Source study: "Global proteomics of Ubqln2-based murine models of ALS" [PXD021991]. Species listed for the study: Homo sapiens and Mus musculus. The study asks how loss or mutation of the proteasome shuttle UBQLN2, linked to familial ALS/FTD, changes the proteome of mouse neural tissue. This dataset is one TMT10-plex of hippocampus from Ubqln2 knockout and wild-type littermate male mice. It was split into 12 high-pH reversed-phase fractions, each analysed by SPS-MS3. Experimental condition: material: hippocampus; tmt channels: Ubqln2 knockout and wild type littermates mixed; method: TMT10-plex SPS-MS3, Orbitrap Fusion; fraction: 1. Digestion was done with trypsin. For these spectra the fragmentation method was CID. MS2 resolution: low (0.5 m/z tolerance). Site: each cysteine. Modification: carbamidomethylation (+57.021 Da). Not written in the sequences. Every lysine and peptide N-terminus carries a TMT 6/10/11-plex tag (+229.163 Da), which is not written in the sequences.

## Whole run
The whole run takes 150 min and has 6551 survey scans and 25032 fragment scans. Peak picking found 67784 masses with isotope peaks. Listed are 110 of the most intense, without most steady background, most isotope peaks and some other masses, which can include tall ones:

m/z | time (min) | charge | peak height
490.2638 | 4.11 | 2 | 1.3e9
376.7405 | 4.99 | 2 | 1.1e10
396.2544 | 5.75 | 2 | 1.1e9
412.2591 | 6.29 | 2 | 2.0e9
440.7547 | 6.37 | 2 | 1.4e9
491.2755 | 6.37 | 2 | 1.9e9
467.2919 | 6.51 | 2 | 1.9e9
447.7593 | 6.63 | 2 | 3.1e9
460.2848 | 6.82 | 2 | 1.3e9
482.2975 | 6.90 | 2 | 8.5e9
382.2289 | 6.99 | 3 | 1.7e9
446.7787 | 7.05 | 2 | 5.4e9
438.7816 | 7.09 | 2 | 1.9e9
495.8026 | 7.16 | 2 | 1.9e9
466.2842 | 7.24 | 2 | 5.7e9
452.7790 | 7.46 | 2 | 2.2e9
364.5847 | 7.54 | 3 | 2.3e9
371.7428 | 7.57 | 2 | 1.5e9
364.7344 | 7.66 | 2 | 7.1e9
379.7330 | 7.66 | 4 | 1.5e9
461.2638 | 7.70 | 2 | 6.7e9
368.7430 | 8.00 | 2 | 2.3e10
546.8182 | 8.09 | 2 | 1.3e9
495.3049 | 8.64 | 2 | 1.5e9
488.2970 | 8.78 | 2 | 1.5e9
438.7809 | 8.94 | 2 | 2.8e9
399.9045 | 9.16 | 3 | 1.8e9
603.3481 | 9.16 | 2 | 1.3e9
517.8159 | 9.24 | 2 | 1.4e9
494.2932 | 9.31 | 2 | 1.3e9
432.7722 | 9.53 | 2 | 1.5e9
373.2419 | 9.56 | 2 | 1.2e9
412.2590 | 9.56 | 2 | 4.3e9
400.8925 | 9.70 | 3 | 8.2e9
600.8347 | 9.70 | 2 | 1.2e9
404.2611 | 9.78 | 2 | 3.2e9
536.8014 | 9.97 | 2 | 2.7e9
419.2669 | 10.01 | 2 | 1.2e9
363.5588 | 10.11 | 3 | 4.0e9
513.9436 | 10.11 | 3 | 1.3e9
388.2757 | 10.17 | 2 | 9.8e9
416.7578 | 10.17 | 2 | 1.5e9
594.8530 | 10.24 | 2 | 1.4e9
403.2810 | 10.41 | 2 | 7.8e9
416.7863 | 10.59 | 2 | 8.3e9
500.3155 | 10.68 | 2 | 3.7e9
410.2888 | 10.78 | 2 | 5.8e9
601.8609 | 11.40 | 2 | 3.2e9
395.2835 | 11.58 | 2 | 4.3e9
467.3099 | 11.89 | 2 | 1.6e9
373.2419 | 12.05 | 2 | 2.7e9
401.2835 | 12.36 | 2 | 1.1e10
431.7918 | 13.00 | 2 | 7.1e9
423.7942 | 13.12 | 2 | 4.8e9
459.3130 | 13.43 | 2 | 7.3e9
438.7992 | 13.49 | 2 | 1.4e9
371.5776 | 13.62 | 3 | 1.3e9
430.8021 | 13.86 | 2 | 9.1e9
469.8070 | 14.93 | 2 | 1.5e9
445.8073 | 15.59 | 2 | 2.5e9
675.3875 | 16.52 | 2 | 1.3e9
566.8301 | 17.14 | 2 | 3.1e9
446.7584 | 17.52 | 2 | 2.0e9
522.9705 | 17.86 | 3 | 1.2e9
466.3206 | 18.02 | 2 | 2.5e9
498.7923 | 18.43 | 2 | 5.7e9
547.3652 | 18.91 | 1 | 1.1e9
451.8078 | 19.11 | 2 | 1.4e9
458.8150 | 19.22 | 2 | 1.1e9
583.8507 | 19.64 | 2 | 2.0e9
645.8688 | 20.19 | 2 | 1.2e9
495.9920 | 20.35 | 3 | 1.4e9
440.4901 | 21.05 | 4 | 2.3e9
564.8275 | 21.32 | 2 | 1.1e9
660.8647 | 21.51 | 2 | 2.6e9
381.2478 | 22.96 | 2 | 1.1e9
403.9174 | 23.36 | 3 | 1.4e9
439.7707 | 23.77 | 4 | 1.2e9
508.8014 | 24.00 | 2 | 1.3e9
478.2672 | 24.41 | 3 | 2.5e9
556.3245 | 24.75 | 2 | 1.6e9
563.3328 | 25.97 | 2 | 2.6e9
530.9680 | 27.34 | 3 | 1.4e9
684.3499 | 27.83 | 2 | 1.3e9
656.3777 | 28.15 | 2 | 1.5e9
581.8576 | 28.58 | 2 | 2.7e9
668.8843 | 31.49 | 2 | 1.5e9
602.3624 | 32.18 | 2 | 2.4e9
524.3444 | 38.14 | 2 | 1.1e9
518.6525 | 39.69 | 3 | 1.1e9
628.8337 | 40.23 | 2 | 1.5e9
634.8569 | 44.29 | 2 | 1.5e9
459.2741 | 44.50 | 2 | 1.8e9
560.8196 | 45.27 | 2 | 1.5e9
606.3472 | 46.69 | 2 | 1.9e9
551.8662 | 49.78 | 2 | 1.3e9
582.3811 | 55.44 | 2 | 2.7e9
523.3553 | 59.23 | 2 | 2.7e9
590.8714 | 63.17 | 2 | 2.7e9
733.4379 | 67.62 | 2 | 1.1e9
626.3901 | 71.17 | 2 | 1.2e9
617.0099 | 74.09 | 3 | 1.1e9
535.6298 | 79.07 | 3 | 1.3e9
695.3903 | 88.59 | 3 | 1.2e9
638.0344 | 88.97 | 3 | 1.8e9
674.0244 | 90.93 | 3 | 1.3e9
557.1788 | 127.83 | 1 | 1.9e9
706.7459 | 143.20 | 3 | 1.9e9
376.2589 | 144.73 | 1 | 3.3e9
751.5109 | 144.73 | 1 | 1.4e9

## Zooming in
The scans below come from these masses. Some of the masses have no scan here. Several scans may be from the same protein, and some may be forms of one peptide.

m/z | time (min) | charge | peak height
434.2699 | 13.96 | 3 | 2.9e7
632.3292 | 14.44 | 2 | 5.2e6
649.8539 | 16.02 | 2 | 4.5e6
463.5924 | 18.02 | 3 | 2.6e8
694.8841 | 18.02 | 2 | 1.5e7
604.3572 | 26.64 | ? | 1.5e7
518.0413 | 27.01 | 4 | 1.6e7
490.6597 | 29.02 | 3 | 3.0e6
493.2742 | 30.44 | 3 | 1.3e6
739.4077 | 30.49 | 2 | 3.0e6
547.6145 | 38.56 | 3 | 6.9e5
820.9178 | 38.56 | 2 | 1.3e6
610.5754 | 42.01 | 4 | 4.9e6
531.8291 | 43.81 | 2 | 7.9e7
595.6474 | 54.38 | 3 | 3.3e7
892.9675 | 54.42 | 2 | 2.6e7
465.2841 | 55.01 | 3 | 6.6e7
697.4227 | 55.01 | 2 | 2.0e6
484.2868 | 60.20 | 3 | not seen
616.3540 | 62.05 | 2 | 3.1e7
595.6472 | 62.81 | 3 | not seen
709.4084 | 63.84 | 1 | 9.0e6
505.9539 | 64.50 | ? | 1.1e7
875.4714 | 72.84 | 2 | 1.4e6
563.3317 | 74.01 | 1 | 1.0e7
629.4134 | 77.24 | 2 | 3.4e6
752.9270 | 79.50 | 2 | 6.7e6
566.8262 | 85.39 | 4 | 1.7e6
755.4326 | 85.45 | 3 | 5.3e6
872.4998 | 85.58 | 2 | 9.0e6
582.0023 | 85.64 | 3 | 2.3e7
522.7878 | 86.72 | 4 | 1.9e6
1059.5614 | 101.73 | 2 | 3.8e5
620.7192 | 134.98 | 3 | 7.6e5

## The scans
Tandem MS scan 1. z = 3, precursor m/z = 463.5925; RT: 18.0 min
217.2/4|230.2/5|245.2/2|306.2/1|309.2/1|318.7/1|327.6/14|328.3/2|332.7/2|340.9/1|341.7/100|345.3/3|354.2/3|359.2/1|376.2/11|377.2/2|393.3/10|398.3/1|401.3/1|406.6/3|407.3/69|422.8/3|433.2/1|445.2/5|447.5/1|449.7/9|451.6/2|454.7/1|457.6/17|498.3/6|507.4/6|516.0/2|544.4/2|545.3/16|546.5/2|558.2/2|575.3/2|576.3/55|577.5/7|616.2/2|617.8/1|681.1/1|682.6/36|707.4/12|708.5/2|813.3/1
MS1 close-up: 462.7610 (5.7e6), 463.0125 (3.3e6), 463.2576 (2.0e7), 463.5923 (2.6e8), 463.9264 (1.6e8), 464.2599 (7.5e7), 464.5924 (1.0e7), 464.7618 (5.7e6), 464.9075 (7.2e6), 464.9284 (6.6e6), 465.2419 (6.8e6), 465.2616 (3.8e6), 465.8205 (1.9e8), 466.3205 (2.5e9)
Identified fragments:
376.2 → y_1 +K
576.3 → y_3 +LS
707.4 → y_4 +M
354.2 → y_4++
422.8 → y_5++ +H
545.3 → b_3 +EGE
341.7 → b_4++ +H
813.3 → b_5 +M
407.3 → b_5++
445.2 → y_2-H2O
345.3 → y_4-H2O++
332.7 → b_4-H2O++
498.3 → b_7-H2O++
457.6 → precursor-H2O+++
377.2 → y_1 isotope
546.5 → b_3 isotope
708.5 → y_4 isotope
What it could be:
1. EGEHMLSK	99%
Source protein: Synaptojanin-1 (Synj1, Q8CHC4)

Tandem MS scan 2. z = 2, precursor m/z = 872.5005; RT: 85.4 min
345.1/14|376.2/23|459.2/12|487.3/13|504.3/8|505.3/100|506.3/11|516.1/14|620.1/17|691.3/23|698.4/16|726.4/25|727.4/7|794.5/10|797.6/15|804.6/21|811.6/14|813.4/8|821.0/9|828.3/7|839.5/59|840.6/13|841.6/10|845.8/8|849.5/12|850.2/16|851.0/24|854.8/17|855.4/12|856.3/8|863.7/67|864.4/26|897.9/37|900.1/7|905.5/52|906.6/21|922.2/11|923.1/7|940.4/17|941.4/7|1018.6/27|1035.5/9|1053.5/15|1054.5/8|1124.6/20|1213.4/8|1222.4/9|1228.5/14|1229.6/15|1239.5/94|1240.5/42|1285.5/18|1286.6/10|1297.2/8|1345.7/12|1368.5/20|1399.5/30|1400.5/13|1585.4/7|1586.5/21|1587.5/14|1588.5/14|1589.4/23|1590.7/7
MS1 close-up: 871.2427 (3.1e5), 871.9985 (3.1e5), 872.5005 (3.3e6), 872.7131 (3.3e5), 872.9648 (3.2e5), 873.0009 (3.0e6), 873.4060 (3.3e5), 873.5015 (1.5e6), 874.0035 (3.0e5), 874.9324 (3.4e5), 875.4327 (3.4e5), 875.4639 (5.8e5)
Identified fragments:
376.2 → y_1 +K
505.3 → y_2 +E
620.1 → y_3 +D
691.3 → y_4 +A
804.6 → y_5 +L
905.5 → y_6 +T
1018.6 → y_7 +I
1228.5 → y_9 +PL
1285.5 → y_10 +G
1399.5 → y_11 +N
345.1 → b_1 +D
459.2 → b_2 +N
516.1 → b_3 +G
726.4 → b_5 +PL
839.5 → b_6 +I
940.4 → b_7 +T
1053.5 → b_8 +L
1124.6 → b_9 +A
1239.5 → b_10 +D
1368.5 → b_11 +E
487.3 → y_2-H2O
1035.5 → b_8-H2O
698.4 → a_5
863.7 → precursor-H2O++
506.3 → y_2 isotope
727.4 → b_5 isotope
840.6 → b_6 isotope
906.6 → y_6 isotope
941.4 → b_7 isotope
1054.5 → b_8 isotope
1240.5 → b_10 isotope
1286.6 → y_10 isotope
1400.5 → y_11 isotope
What it could be:
1. DNGPLITLADEK	99%
Source protein: Neurobeachin (Nbea, Q9EPN1)

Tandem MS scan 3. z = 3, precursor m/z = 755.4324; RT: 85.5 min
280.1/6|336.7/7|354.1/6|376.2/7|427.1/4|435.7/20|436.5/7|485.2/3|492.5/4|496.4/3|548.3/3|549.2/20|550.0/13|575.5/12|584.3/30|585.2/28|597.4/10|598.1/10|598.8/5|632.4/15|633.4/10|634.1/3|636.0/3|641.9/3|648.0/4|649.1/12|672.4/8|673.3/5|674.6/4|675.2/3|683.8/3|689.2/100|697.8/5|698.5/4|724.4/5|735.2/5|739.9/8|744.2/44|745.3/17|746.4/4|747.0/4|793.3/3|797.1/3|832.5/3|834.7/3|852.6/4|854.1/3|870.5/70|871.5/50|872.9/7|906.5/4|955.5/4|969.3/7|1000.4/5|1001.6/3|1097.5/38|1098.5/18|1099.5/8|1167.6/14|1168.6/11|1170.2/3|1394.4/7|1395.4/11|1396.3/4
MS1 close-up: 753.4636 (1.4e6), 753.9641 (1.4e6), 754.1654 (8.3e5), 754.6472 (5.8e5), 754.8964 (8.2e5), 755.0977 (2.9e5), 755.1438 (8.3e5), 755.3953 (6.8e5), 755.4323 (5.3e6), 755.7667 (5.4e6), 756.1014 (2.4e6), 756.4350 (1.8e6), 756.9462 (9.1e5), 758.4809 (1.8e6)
Identified fragments:
376.2 → y_1 +K
672.4 → y_4 +PAQ
336.7 → y_4++
870.5 → y_6 +PT
435.7 → y_6++
1167.6 → y_9 +PSL
584.3 → y_9++
597.4 → b_4
1097.5 → b_8
549.2 → b_8++
598.1 → b_9++ +P
697.8 → b_11++ +SL
797.1 → b_13++ +PT
852.6 → y_6-H2O
632.4 → b_10-H2O++
689.2 → b_11-H2O++
575.5 → y_3 or y_9-H2O++
871.5 → y_6 isotope
1098.5 → b_8 isotope
1168.6 → y_9 isotope
What it could be:
1. PQAAFPQQPSLPTPAQK	99%
Source protein: Synaptojanin-1 (Synj1, Q8CHC4)

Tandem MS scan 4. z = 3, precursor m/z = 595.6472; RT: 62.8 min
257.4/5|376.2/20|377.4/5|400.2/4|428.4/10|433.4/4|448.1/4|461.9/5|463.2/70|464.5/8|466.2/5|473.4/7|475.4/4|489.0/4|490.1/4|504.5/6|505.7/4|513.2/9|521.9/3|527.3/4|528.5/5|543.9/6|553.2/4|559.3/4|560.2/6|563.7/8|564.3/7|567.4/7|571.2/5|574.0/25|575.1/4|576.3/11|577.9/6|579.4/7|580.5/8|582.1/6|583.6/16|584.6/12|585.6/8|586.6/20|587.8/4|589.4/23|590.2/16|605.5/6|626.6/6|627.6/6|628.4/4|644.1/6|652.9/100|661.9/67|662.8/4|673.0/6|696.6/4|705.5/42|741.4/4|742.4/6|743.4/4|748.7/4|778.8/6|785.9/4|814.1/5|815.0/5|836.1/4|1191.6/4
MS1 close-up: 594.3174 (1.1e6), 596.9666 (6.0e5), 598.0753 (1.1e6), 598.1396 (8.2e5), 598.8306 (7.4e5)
Identified fragments:
376.2 → y_1 +K
463.2 → y_2 +S
576.3 → y_3 +I
475.4 → y_7++
705.5 → b_11++
652.9 → b_10-H2O++
377.4 → y_1 isotope
What it could be:
1. SM[Oxidation]WSVNGDSISK	98%
Source protein: Synaptojanin-1 (Synj1, Q8CHC4)

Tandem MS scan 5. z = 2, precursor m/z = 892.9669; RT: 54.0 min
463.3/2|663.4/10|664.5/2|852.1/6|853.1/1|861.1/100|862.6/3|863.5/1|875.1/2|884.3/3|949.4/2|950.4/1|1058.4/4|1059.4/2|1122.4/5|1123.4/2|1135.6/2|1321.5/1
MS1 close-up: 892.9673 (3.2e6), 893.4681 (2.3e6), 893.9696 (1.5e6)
Identified fragments:
463.3 → y_2 +SK
663.4 → y_4 +SI
950.4 → b_6
1122.4 → b_8 +GD
664.5 → y_4 isotope
1123.4 → b_8 isotope
What it could be:
1. SM[Oxidation]WSVNGDSISK	90%
Source protein: Synaptojanin-1 (Synj1, Q8CHC4)

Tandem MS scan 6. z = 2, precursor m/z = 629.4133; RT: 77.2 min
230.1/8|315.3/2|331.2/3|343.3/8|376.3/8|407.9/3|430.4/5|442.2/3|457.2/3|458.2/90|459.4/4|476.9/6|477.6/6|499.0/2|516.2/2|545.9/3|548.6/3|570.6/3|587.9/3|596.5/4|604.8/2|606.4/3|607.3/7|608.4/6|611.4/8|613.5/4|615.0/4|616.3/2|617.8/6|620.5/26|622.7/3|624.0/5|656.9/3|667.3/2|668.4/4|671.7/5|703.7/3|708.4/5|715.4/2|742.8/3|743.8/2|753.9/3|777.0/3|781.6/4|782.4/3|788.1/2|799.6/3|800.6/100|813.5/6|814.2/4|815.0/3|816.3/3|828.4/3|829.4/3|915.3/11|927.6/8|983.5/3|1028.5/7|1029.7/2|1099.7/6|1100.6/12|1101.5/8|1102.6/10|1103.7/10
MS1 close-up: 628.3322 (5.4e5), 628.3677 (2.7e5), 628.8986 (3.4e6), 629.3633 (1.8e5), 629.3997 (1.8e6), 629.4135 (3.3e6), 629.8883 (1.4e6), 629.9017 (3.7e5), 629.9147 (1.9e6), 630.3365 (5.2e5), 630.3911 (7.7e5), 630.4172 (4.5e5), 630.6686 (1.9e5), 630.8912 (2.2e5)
Identified fragments:
376.3 → y_1 +K
800.6 → y_5
915.3 → y_6 +D
343.3 → b_1 +I
458.2 → b_2 +D
668.4 → b_4 +PL
781.6 → b_5 +I
315.3 → a_1
620.5 → precursor-H2O++
What it could be:
1. IDPLITK	40%
2. LDPLITK	40%
3. none of these	20%
These differ only by I and L, which have the same mass.
Source protein: Arf-GAP with Rho-GAP domain, ANK repeat and PH domain-containing protein 2 (Arap2, Q8BZ05) (or a close relative), if the peptide is right

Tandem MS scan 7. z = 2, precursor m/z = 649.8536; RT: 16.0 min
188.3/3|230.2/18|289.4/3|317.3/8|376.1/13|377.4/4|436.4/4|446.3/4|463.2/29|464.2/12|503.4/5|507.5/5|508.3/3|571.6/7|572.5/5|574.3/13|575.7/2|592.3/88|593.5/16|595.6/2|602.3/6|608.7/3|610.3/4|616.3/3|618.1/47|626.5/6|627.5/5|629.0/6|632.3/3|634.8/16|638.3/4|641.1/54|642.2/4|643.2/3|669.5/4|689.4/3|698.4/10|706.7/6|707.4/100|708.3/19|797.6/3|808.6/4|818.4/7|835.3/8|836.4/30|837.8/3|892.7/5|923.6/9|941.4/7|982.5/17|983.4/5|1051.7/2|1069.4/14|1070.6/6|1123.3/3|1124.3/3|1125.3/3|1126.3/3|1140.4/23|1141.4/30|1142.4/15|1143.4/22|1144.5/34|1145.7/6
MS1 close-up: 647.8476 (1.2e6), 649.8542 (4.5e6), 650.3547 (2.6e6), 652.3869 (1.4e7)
Identified fragments:
376.1 → y_1 +K
463.2 → y_2 +S
707.4 → y_4 +DE
835.3 → y_5 +Q
982.5 → y_6 +F
317.3 → b_1 +S
464.2 → b_2 +F
836.4 → b_5 +QDE
923.6 → b_6 +S
436.4 → a_2
574.3 → b_3-H2O or y_3-H2O
592.3 → y_3 or b_3
641.1 → precursor-H2O++
708.3 → y_4 isotope
983.4 → y_6 isotope
What it could be:
1. SFQDESK	98%
Source protein: Synaptojanin-1 (Synj1, Q8CHC4)

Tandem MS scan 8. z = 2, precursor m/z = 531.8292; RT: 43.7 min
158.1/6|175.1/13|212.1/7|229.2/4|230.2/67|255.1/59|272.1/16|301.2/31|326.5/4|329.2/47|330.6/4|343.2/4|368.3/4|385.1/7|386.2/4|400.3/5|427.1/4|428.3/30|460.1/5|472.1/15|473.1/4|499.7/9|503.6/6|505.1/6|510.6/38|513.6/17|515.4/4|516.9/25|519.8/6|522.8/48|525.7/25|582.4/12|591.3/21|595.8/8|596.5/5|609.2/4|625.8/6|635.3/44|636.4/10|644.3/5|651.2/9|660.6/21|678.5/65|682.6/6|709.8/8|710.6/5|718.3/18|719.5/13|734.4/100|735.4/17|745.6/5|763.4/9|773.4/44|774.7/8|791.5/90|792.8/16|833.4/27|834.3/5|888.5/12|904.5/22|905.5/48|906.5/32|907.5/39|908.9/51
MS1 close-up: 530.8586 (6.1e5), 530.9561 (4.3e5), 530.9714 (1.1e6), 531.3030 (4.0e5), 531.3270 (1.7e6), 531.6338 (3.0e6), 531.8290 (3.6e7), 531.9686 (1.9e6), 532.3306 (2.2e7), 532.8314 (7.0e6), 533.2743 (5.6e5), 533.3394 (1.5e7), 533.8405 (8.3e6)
Identified fragments:
175.1 → y_1 +R
272.1 → y_2 +P
385.1 → y_3 +L
635.3 → y_5 +YS
734.4 → y_6 +V
329.2 → b_1 +V
428.3 → b_2 +V
591.3 → b_3 +Y
678.5 → b_4 +S
791.5 → b_5 +L
888.5 → b_6 +P
158.1 → y_1-NH3
255.1 → y_2-NH3
773.4 → b_5-H2O
301.2 → a_1
400.3 → a_2
763.4 → a_5
522.8 → precursor-H2O++
636.4 → y_5 isotope
735.4 → y_6 isotope
What it could be:
1. VVYSLPR	99%
Source protein: Neurobeachin (Nbea, Q9EPN1)

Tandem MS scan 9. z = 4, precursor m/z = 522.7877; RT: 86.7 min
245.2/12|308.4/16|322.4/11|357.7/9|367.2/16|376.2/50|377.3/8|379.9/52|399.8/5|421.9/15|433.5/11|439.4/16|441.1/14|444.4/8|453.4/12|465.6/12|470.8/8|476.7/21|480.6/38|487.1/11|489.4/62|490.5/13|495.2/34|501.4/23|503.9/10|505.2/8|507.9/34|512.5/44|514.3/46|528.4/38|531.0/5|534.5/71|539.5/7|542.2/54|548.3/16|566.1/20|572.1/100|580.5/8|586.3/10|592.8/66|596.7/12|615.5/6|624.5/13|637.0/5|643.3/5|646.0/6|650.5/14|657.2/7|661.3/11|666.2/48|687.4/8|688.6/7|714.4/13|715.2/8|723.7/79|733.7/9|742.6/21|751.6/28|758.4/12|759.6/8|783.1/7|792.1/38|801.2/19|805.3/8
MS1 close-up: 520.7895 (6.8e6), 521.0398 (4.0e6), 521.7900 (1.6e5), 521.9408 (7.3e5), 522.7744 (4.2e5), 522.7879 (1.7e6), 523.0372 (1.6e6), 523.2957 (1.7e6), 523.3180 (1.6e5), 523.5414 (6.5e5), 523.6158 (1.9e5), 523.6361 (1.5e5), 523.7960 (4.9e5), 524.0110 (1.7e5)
Identified fragments:
376.2 → y_1 +K
548.3 → y_3 +DG
661.3 → y_4 +L
399.8 → y_5++ +H
542.2 → y_8++ +GNL
592.8 → y_9++ +T
666.2 → y_10++ +F
723.7 → y_11++ +D
367.2 → b_1 +H
643.3 → b_3 +LY
322.4 → b_3++
758.4 → b_4 +D
379.9 → b_4++
453.4 → b_5++ +F
503.9 → b_6++ +T
646.0 → b_9++ +GNL
637.0 → b_9-H2O++
714.4 → b_10++ or y_11-H2O++
377.3 → y_1 isotope
What it could be:
1. HLYDFTGNLHLDGK	99%
Source protein: Phospholipid-transporting ATPase IB (Atp8a2, P98200)

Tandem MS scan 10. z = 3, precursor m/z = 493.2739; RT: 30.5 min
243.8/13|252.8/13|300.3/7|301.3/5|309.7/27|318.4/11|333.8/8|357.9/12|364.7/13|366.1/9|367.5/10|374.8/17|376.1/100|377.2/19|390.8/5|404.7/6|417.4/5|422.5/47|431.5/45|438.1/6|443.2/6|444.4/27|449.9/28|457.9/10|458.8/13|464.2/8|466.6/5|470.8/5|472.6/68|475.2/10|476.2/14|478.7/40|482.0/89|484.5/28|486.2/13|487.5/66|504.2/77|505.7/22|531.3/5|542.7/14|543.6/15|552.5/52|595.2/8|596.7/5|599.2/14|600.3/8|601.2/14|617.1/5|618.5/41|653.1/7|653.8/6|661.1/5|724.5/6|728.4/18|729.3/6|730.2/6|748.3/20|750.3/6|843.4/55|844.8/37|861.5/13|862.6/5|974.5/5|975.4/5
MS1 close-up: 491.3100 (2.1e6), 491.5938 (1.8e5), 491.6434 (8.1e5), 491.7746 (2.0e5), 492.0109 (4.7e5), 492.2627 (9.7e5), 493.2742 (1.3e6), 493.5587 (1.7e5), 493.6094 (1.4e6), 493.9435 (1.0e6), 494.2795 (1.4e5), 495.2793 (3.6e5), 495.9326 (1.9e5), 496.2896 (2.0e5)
Identified fragments:
376.1 → y_1 +K
504.2 → y_2 +Q
252.8 → y_2++
318.4 → y_3++ +M
750.3 → y_4 +D
486.2 → b_2 +QQ
599.2 → b_3 +L
728.4 → b_4 +E
364.7 → b_4++
843.4 → b_5 +D
422.5 → b_5++
478.7 → b_6-H2O++
542.7 → b_7-H2O++
377.2 → y_1 isotope
729.3 → b_4 isotope
What it could be:
1. QQLEDMQK	99%
Source protein: Prospero homeobox protein 1 (Prox1, P48437)

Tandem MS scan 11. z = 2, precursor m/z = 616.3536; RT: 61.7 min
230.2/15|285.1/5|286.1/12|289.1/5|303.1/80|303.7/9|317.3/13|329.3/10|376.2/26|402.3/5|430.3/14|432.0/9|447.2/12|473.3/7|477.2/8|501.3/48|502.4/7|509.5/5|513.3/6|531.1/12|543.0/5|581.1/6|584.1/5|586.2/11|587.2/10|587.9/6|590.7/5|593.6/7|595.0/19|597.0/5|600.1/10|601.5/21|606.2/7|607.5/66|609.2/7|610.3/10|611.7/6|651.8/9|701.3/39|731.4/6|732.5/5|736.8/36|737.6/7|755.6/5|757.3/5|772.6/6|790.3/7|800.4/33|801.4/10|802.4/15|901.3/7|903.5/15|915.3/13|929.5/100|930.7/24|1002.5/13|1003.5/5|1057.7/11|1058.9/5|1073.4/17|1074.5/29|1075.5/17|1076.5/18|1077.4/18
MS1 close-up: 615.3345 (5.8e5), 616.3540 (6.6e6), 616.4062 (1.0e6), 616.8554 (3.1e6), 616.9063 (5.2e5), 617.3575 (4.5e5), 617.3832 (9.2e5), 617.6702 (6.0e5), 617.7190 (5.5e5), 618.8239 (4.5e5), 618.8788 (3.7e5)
Identified fragments:
303.1 → y_2 +QR
432.0 → y_3 +E
731.4 → y_5 +LW
802.4 → y_6 +A
915.3 → y_7 +L
317.3 → b_1 +S
430.3 → b_2 +L
501.3 → b_3 +A
800.4 → b_5 +LW
929.5 → b_6 +E
1057.7 → b_7 +Q
285.1 → y_2-H2O
286.1 → y_2-NH3
289.1 → a_1
402.3 → a_2
473.3 → a_3
607.5 → precursor-H2O++
502.4 → b_3 isotope
801.4 → b_5 isotope
930.7 → b_6 isotope
What it could be:
1. SLALWEQR	98%
Source protein: Ras and Rab interactor 1 (Rin1, Q921Q7)

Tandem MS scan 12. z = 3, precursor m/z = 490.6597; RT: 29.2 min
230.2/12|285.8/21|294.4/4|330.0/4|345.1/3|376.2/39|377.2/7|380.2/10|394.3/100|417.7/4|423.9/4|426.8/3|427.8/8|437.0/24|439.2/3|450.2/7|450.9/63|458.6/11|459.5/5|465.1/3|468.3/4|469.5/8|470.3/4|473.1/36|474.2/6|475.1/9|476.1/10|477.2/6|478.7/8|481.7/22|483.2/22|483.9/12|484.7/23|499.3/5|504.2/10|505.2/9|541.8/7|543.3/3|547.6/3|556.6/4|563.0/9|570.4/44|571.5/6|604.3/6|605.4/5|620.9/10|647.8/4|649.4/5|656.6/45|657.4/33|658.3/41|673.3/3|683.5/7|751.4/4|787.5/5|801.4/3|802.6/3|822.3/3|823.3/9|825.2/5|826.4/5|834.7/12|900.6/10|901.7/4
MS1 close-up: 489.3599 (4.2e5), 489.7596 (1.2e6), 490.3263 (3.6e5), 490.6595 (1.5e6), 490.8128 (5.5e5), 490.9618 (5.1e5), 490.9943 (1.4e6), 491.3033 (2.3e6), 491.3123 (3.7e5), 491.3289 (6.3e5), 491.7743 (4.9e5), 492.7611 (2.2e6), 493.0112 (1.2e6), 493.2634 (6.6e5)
Identified fragments:
376.2 → y_1 +K
473.1 → y_2 +P
570.4 → y_3 +P
285.8 → y_3++
683.5 → y_4 +I
658.3 → b_2 +KA
787.5 → b_3 +E
394.3 → b_3++
900.6 → b_4 +I
450.9 → b_4++
499.3 → b_5++ +P
484.7 → precursor-H2O+++
377.2 → y_1 isotope
474.2 → y_2 isotope
571.5 → y_3 isotope
901.7 → b_4 isotope
What it could be:
1. KAEIPPK	90%
2. AKELPPK	5%
Another sequence also explains some of the peaks.
Source protein: Zinc transporter ZIP6 (Slc39a6, Q8C145)

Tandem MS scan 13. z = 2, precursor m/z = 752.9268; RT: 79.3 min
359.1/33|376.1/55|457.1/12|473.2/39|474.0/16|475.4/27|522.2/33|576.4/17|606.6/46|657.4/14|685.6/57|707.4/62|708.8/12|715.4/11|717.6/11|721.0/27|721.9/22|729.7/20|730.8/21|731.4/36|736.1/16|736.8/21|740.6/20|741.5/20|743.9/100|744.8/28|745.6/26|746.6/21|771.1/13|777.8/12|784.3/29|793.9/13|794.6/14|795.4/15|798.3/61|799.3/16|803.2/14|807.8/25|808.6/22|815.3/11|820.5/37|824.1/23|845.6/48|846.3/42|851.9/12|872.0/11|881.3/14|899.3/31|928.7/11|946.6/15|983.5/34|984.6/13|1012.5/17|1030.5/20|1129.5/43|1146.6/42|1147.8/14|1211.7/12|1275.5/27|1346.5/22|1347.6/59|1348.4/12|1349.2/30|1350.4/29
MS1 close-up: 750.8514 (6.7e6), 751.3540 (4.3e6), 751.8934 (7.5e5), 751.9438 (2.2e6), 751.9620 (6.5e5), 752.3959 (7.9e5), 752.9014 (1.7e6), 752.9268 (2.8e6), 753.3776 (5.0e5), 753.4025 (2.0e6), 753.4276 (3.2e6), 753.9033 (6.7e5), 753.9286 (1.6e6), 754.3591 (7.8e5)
Identified fragments:
376.1 → y_1 +K
475.4 → y_2 +V
606.6 → y_3 +M
707.4 → y_4 +T
820.5 → y_5 +I
983.5 → y_6 +Y
1146.6 → y_7 +Y
359.1 → b_1 +E
522.2 → b_2 +Y
798.3 → b_4 +YI
899.3 → b_5 +T
1030.5 → b_6 +M
1129.5 → b_7 +V
881.3 → b_5-H2O
1012.5 → b_6-H2O
657.4 → a_3
743.9 → precursor-H2O++
799.3 → b_4 isotope
984.6 → y_6 isotope
What it could be:
1. EYYITMVK	99%
Source protein: A-type potassium channel modulatory protein DPP6 (Dpp6, Q9Z218) (or a close relative)

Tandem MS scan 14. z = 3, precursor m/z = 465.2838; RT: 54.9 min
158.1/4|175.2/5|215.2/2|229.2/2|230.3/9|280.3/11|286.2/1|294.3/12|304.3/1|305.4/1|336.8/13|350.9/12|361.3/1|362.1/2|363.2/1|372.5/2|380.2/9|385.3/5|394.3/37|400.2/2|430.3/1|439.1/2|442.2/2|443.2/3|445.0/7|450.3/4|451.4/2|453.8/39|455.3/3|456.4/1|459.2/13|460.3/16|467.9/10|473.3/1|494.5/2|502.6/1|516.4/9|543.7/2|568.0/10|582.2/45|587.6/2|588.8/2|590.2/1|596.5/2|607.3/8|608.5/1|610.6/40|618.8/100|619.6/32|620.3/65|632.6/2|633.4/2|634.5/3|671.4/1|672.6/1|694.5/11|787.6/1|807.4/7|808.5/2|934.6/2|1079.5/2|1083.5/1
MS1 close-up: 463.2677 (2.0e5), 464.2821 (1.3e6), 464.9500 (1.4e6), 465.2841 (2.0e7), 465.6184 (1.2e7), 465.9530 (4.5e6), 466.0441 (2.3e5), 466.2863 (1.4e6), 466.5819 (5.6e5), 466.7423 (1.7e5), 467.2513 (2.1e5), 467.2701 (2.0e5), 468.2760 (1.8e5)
Identified fragments:
175.2 → y_1 +R
460.3 → y_4 +PMG
607.3 → y_5 +F
694.5 → y_6 +S
807.4 → y_7 +L
294.3 → b_1++ +K
350.9 → b_2++ +L
394.3 → b_3++ +S
934.6 → b_4 +F
467.9 → b_4++
516.4 → b_5++ +P
582.2 → b_6++ +M
610.6 → b_7++ +G
158.1 → y_1-NH3
215.2 → y_2-NH3
443.2 → y_4-NH3
608.5 → y_5 isotope
808.5 → y_7 isotope
What it could be:
1. KLSFPMGR	99%
Source protein: Synaptojanin-1 (Synj1, Q8CHC4)

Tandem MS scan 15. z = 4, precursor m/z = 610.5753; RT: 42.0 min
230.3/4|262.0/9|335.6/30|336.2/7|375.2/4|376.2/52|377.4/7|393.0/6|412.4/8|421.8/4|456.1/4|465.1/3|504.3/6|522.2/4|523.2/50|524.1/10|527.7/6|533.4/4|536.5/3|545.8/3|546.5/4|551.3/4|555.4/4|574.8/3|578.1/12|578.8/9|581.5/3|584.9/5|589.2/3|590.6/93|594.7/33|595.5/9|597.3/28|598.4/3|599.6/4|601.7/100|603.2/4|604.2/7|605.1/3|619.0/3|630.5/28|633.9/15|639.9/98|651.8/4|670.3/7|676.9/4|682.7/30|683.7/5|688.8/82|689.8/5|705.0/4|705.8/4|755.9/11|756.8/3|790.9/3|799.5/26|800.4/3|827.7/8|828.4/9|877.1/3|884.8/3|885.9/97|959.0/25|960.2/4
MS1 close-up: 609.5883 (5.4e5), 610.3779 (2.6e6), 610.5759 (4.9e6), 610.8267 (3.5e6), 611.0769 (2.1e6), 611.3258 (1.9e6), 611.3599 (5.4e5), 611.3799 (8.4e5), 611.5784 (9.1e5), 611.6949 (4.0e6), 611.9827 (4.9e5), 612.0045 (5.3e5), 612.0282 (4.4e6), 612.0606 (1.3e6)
Identified fragments: no assignments
What it could be: no reliable match

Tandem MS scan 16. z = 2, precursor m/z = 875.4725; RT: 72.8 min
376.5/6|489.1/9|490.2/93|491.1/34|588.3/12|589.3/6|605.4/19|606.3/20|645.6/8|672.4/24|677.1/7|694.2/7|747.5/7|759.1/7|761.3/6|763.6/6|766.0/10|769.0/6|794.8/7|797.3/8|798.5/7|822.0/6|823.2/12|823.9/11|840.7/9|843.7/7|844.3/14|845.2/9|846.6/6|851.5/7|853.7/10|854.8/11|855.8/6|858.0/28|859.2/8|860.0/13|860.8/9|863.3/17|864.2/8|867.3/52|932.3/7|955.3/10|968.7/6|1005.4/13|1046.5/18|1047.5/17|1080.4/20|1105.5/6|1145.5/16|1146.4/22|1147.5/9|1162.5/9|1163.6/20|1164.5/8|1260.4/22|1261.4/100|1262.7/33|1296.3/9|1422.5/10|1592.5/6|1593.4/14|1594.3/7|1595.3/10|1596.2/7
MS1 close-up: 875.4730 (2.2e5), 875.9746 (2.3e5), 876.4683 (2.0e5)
Identified fragments:
490.2 → y_3 +GGK
605.4 → y_4 +N[Deamidated]
1105.5 → y_8
1162.5 → y_9 +G
1261.4 → y_10 +V
489.1 → b_2 +VC
588.3 → b_3 +V
932.3 → b_6 +GTW
1046.5 → b_7 +N
1145.5 → b_8 +V
1260.4 → b_9 +N[Deamidated]
867.3 → precursor-NH3++
491.1 → y_3 isotope
589.3 → b_3 isotope
What it could be:
1. VCVGTWNVN[Deamidated]GGK	99%
Source protein: Synaptojanin-1 (Synj1, Q8CHC4)

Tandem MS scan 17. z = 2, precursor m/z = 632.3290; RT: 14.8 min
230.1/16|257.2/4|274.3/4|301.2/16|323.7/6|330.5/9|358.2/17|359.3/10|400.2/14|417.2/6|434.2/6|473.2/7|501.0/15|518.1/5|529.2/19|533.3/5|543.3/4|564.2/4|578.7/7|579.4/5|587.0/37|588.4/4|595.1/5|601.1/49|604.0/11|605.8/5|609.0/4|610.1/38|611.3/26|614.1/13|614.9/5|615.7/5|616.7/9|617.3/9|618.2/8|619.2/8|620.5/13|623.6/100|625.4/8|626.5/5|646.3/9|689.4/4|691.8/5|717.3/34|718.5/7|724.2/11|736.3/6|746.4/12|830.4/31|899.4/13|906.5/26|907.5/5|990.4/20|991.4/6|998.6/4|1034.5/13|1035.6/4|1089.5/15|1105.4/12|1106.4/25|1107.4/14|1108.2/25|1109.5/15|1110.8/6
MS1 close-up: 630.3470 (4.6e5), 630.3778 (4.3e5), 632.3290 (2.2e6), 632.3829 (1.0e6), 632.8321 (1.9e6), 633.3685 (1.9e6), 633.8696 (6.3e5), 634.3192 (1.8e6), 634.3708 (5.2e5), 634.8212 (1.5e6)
Identified fragments:
434.2 → y_3 +CVR
746.4 → y_6 +QAL
906.5 → y_7 +C
358.2 → b_1 +Q
646.3 → b_3 +CQ
717.3 → b_4 +A
830.4 → b_5 +L
990.4 → b_6 +C
1089.5 → b_7 +V
257.2 → y_2-NH3
417.2 → y_3-NH3
529.2 → y_4-H2O
689.4 → a_4
623.6 → precursor-H2O++
907.5 → y_7 isotope
991.4 → b_6 isotope
What it could be:
1. QCQALCVR	99%
Source protein: Ras and Rab interactor 1 (Rin1, Q921Q7)

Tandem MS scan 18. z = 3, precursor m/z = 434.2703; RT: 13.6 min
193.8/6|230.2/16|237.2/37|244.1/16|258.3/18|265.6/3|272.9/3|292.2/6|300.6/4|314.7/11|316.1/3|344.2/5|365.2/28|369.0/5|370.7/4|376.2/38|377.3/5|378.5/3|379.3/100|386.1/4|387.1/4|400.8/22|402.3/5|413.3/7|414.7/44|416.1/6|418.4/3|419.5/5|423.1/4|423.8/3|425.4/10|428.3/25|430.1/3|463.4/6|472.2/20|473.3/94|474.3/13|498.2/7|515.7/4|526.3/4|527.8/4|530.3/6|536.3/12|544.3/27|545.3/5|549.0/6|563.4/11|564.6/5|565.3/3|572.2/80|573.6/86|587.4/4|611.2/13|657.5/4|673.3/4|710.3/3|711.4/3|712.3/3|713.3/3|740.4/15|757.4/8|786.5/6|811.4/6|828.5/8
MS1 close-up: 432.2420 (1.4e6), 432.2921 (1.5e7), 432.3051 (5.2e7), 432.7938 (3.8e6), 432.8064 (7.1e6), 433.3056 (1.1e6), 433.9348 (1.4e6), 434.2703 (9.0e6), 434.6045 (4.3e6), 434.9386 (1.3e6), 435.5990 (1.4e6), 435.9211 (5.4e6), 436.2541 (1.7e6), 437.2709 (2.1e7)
Identified fragments:
376.2 → y_1 +K
473.3 → y_2 +P
237.2 → y_2++
544.3 → y_3 +A
673.3 → y_4 +E
786.5 → y_5 +I
258.3 → b_2++ +RE
314.7 → b_3++ +I
757.4 → b_4 +E
379.3 → b_4++
828.5 → b_5 +A
414.7 → b_5++
526.3 → y_3-H2O
611.2 → b_3-NH3
428.3 → precursor-H2O+++
377.3 → y_1 isotope
474.3 → y_2 isotope
545.3 → y_3 isotope
What it could be:
1. REIEAPK	99%
Source protein: Synaptojanin-1 (Synj1, Q8CHC4)

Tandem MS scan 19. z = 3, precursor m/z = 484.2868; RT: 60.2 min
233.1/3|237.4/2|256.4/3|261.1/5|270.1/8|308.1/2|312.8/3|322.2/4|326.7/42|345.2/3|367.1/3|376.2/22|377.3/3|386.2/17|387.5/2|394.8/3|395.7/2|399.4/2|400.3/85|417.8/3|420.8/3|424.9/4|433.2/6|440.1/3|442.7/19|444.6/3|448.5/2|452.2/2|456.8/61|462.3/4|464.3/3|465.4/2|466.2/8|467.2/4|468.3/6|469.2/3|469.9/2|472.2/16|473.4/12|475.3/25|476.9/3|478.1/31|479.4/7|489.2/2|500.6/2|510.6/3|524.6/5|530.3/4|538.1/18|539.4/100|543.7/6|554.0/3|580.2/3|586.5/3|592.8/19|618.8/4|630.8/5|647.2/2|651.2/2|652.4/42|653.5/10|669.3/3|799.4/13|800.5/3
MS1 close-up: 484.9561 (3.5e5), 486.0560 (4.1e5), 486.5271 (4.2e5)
Identified fragments:
376.2 → y_1 +K
539.4 → y_2 +Y
345.2 → b_1 +D
326.7 → b_4++ +GHL
538.1 → b_7++ +FIY
270.1 → b_3++ or y_2++
400.3 → y_4++ or b_5++
456.8 → y_5++ or b_6++
652.4 → y_3 or b_4
799.4 → b_5 or y_4
478.1 → precursor-H2O+++
377.3 → y_1 isotope
What it could be:
1. DGHLFIYK	95%
Source protein: Arf-GAP with Rho-GAP domain, ANK repeat and PH domain-containing protein 2 (Arap2, Q8BZ05)

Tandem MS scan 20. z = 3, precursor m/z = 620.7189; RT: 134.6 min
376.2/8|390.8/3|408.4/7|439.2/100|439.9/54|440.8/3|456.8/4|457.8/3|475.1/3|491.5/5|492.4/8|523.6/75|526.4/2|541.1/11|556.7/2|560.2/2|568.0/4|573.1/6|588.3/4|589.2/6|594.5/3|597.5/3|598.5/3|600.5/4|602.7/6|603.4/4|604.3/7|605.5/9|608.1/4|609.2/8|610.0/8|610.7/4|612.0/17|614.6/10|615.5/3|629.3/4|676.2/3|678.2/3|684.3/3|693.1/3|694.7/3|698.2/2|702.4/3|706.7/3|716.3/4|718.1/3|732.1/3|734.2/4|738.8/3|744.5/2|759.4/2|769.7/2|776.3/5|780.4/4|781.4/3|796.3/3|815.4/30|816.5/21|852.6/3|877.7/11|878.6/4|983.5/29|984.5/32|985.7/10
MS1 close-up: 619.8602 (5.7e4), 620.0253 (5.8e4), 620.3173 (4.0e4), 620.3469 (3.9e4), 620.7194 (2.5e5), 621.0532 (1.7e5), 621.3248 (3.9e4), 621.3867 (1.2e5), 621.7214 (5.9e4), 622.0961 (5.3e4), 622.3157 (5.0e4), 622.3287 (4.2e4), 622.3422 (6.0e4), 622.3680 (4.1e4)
Identified fragments:
376.2 → y_1 +K
780.4 → y_5
877.7 → y_6 +P
439.2 → y_6++
523.6 → y_8++ +PA
603.4 → b_3 +EPF
716.3 → b_4 +L
815.4 → b_5 +V
983.5 → b_7 +PA
492.4 → b_7++
541.1 → b_8++ +P
878.6 → y_6 isotope
What it could be:
1. EPFLVPAPPPPLK	99%
Source protein: 7SK snRNA methylphosphate capping enzyme (Mepce, Q8K3A9)

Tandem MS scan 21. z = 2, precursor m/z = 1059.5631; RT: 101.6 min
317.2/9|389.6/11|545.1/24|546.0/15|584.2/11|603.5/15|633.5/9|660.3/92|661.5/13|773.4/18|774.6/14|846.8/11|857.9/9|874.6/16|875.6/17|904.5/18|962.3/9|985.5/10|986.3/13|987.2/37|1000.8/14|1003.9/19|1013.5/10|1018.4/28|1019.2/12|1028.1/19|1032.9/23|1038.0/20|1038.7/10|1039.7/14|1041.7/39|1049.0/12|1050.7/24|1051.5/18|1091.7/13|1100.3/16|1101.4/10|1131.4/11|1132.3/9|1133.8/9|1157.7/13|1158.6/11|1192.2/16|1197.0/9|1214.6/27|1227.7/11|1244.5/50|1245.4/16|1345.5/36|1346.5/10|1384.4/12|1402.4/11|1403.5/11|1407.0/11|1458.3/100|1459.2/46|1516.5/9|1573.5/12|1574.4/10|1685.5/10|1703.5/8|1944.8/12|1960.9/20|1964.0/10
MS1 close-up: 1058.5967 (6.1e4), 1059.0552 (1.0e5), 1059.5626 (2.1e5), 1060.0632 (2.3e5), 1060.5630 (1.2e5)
Identified fragments:
904.5 → y_8
1100.3 → y_10 +PV
1157.7 → y_11 +G
1244.5 → y_12 +S
1345.5 → y_13 +T
1573.5 → y_15 +DL
317.2 → b_1 +S
545.1 → b_3 +VE
660.3 → b_4 +D
773.4 → b_5 +L
874.6 → b_6 +T
1018.4 → b_8 +SG
1214.6 → b_10 +PV
985.5 → y_9-H2O
1050.7 → precursor-H2O++
661.5 → b_4 isotope
1019.2 → b_8 isotope
1101.4 → y_10 isotope
1158.6 → y_11 isotope
1245.4 → y_12 isotope
1346.5 → y_13 isotope
1574.4 → y_15 isotope
What it could be:
1. SVEDLTSGPVGLTSIEER	99%
Source protein: Solute carrier family 35, member F3 (Slc35f3, A0A571BEK8)

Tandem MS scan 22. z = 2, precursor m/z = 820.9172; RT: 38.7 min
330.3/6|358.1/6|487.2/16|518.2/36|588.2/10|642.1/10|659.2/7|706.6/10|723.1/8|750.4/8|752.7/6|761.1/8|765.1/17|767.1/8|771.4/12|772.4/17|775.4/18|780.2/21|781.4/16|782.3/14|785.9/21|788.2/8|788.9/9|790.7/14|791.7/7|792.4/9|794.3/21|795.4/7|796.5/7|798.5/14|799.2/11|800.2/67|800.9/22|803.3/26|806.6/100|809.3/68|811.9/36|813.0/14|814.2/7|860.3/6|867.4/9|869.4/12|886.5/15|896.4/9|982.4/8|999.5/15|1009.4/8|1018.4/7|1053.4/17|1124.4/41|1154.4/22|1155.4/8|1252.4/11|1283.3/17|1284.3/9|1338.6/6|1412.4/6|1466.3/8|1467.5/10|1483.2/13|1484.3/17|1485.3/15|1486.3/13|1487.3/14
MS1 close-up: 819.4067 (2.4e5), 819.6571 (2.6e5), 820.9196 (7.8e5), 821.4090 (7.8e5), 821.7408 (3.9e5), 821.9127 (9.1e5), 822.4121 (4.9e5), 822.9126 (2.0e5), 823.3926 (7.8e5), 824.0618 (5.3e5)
Identified fragments:
642.1 → y_5
1053.4 → y_9
1154.4 → y_10 +T
358.1 → b_1 +Q
487.2 → b_2 +E
588.2 → b_3 +T
659.2 → b_4 +A
772.4 → b_5 +I
886.5 → b_6 +N
999.5 → b_7 +I
518.2 → y_9-H2O++
330.3 → a_1
869.4 → y_7 or b_6-NH3
811.9 → precursor-H2O++
1155.4 → y_10 isotope
What it could be:
1. QETAINIGYSCR	99%
Source protein: Phospholipid-transporting ATPase IB (Atp8a2, P98200)

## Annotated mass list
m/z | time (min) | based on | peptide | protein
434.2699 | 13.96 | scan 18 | REIEAPK | Synj1
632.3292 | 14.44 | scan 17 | QCQALCVR | Rin1
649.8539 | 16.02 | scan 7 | SFQDESK | Synj1
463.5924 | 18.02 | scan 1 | EGEHMLSK | Synj1
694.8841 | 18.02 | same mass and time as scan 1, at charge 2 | EGEHMLSK | Synj1
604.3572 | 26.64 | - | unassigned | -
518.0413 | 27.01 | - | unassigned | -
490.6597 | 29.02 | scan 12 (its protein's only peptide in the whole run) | KAEIPPK | Slc39a6 (rests on one peptide)
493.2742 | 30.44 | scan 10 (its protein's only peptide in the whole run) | QQLEDMQK | Prox1 (rests on one peptide)
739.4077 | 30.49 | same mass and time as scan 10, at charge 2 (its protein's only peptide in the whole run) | QQLEDMQK | Prox1 (rests on one peptide)
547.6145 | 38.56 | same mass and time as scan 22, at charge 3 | QETAINIGYSCR | Atp8a2
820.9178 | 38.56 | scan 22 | QETAINIGYSCR | Atp8a2
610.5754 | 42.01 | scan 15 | unassigned | -
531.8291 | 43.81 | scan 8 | VVYSLPR | Nbea
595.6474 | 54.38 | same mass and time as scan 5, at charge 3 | SM[Oxidation]WSVNGDSISK | Synj1
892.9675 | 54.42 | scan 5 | SM[Oxidation]WSVNGDSISK | Synj1
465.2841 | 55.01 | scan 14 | KLSFPMGR | Synj1
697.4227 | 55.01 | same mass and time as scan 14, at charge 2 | KLSFPMGR | Synj1
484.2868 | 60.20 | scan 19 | DGHLFIYK | Arap2
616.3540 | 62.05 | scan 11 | SLALWEQR | Rin1
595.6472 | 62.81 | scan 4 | SM[Oxidation]WSVNGDSISK | Synj1
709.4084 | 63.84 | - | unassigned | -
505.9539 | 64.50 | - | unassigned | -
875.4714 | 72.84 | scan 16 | VCVGTWNVN[Deamidated]GGK | Synj1
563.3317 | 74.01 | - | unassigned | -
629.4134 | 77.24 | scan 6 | IDPLITK (only a guess) | Arap2 (or a close relative), if the peptide is right
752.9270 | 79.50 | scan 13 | EYYITMVK | Dpp6 (or a close relative)
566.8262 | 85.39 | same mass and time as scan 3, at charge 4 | PQAAFPQQPSLPTPAQK | Synj1
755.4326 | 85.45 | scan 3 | PQAAFPQQPSLPTPAQK | Synj1
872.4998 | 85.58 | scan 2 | DNGPLITLADEK | Nbea
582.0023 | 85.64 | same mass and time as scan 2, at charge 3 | DNGPLITLADEK | Nbea
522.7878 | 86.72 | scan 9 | HLYDFTGNLHLDGK | Atp8a2
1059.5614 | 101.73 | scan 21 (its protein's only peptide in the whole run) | SVEDLTSGPVGLTSIEER | Slc35f3 (rests on one peptide)
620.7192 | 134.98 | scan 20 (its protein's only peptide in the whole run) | EPFLVPAPPPPLK | Mepce (rests on one peptide)

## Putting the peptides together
- Scans 1, 3, 4, 5, 7, 14, 16 and 18: 7 peptides of Synaptojanin-1 (Synj1, Q8CHC4). These scans cover residues 306-313, 427-438, 535-546, 710-717, 830-836, 1153-1159 and 1240-1256 of its 1574 residues.
- Scans 2 and 8: 2 peptides of Neurobeachin (Nbea, Q9EPN1). These scans cover residues 1115-1126 and 2240-2246 of its 2936 residues.
- Scans 9 and 22: 2 peptides of Phospholipid-transporting ATPase IB (Atp8a2, P98200). These scans cover residues 206-219 and 669-680 of its 1148 residues.
- Scans 11 and 17: 2 peptides of Ras and Rab interactor 1 (Rin1, Q921Q7). These scans cover residues 99-106 and 598-605 of its 763 residues.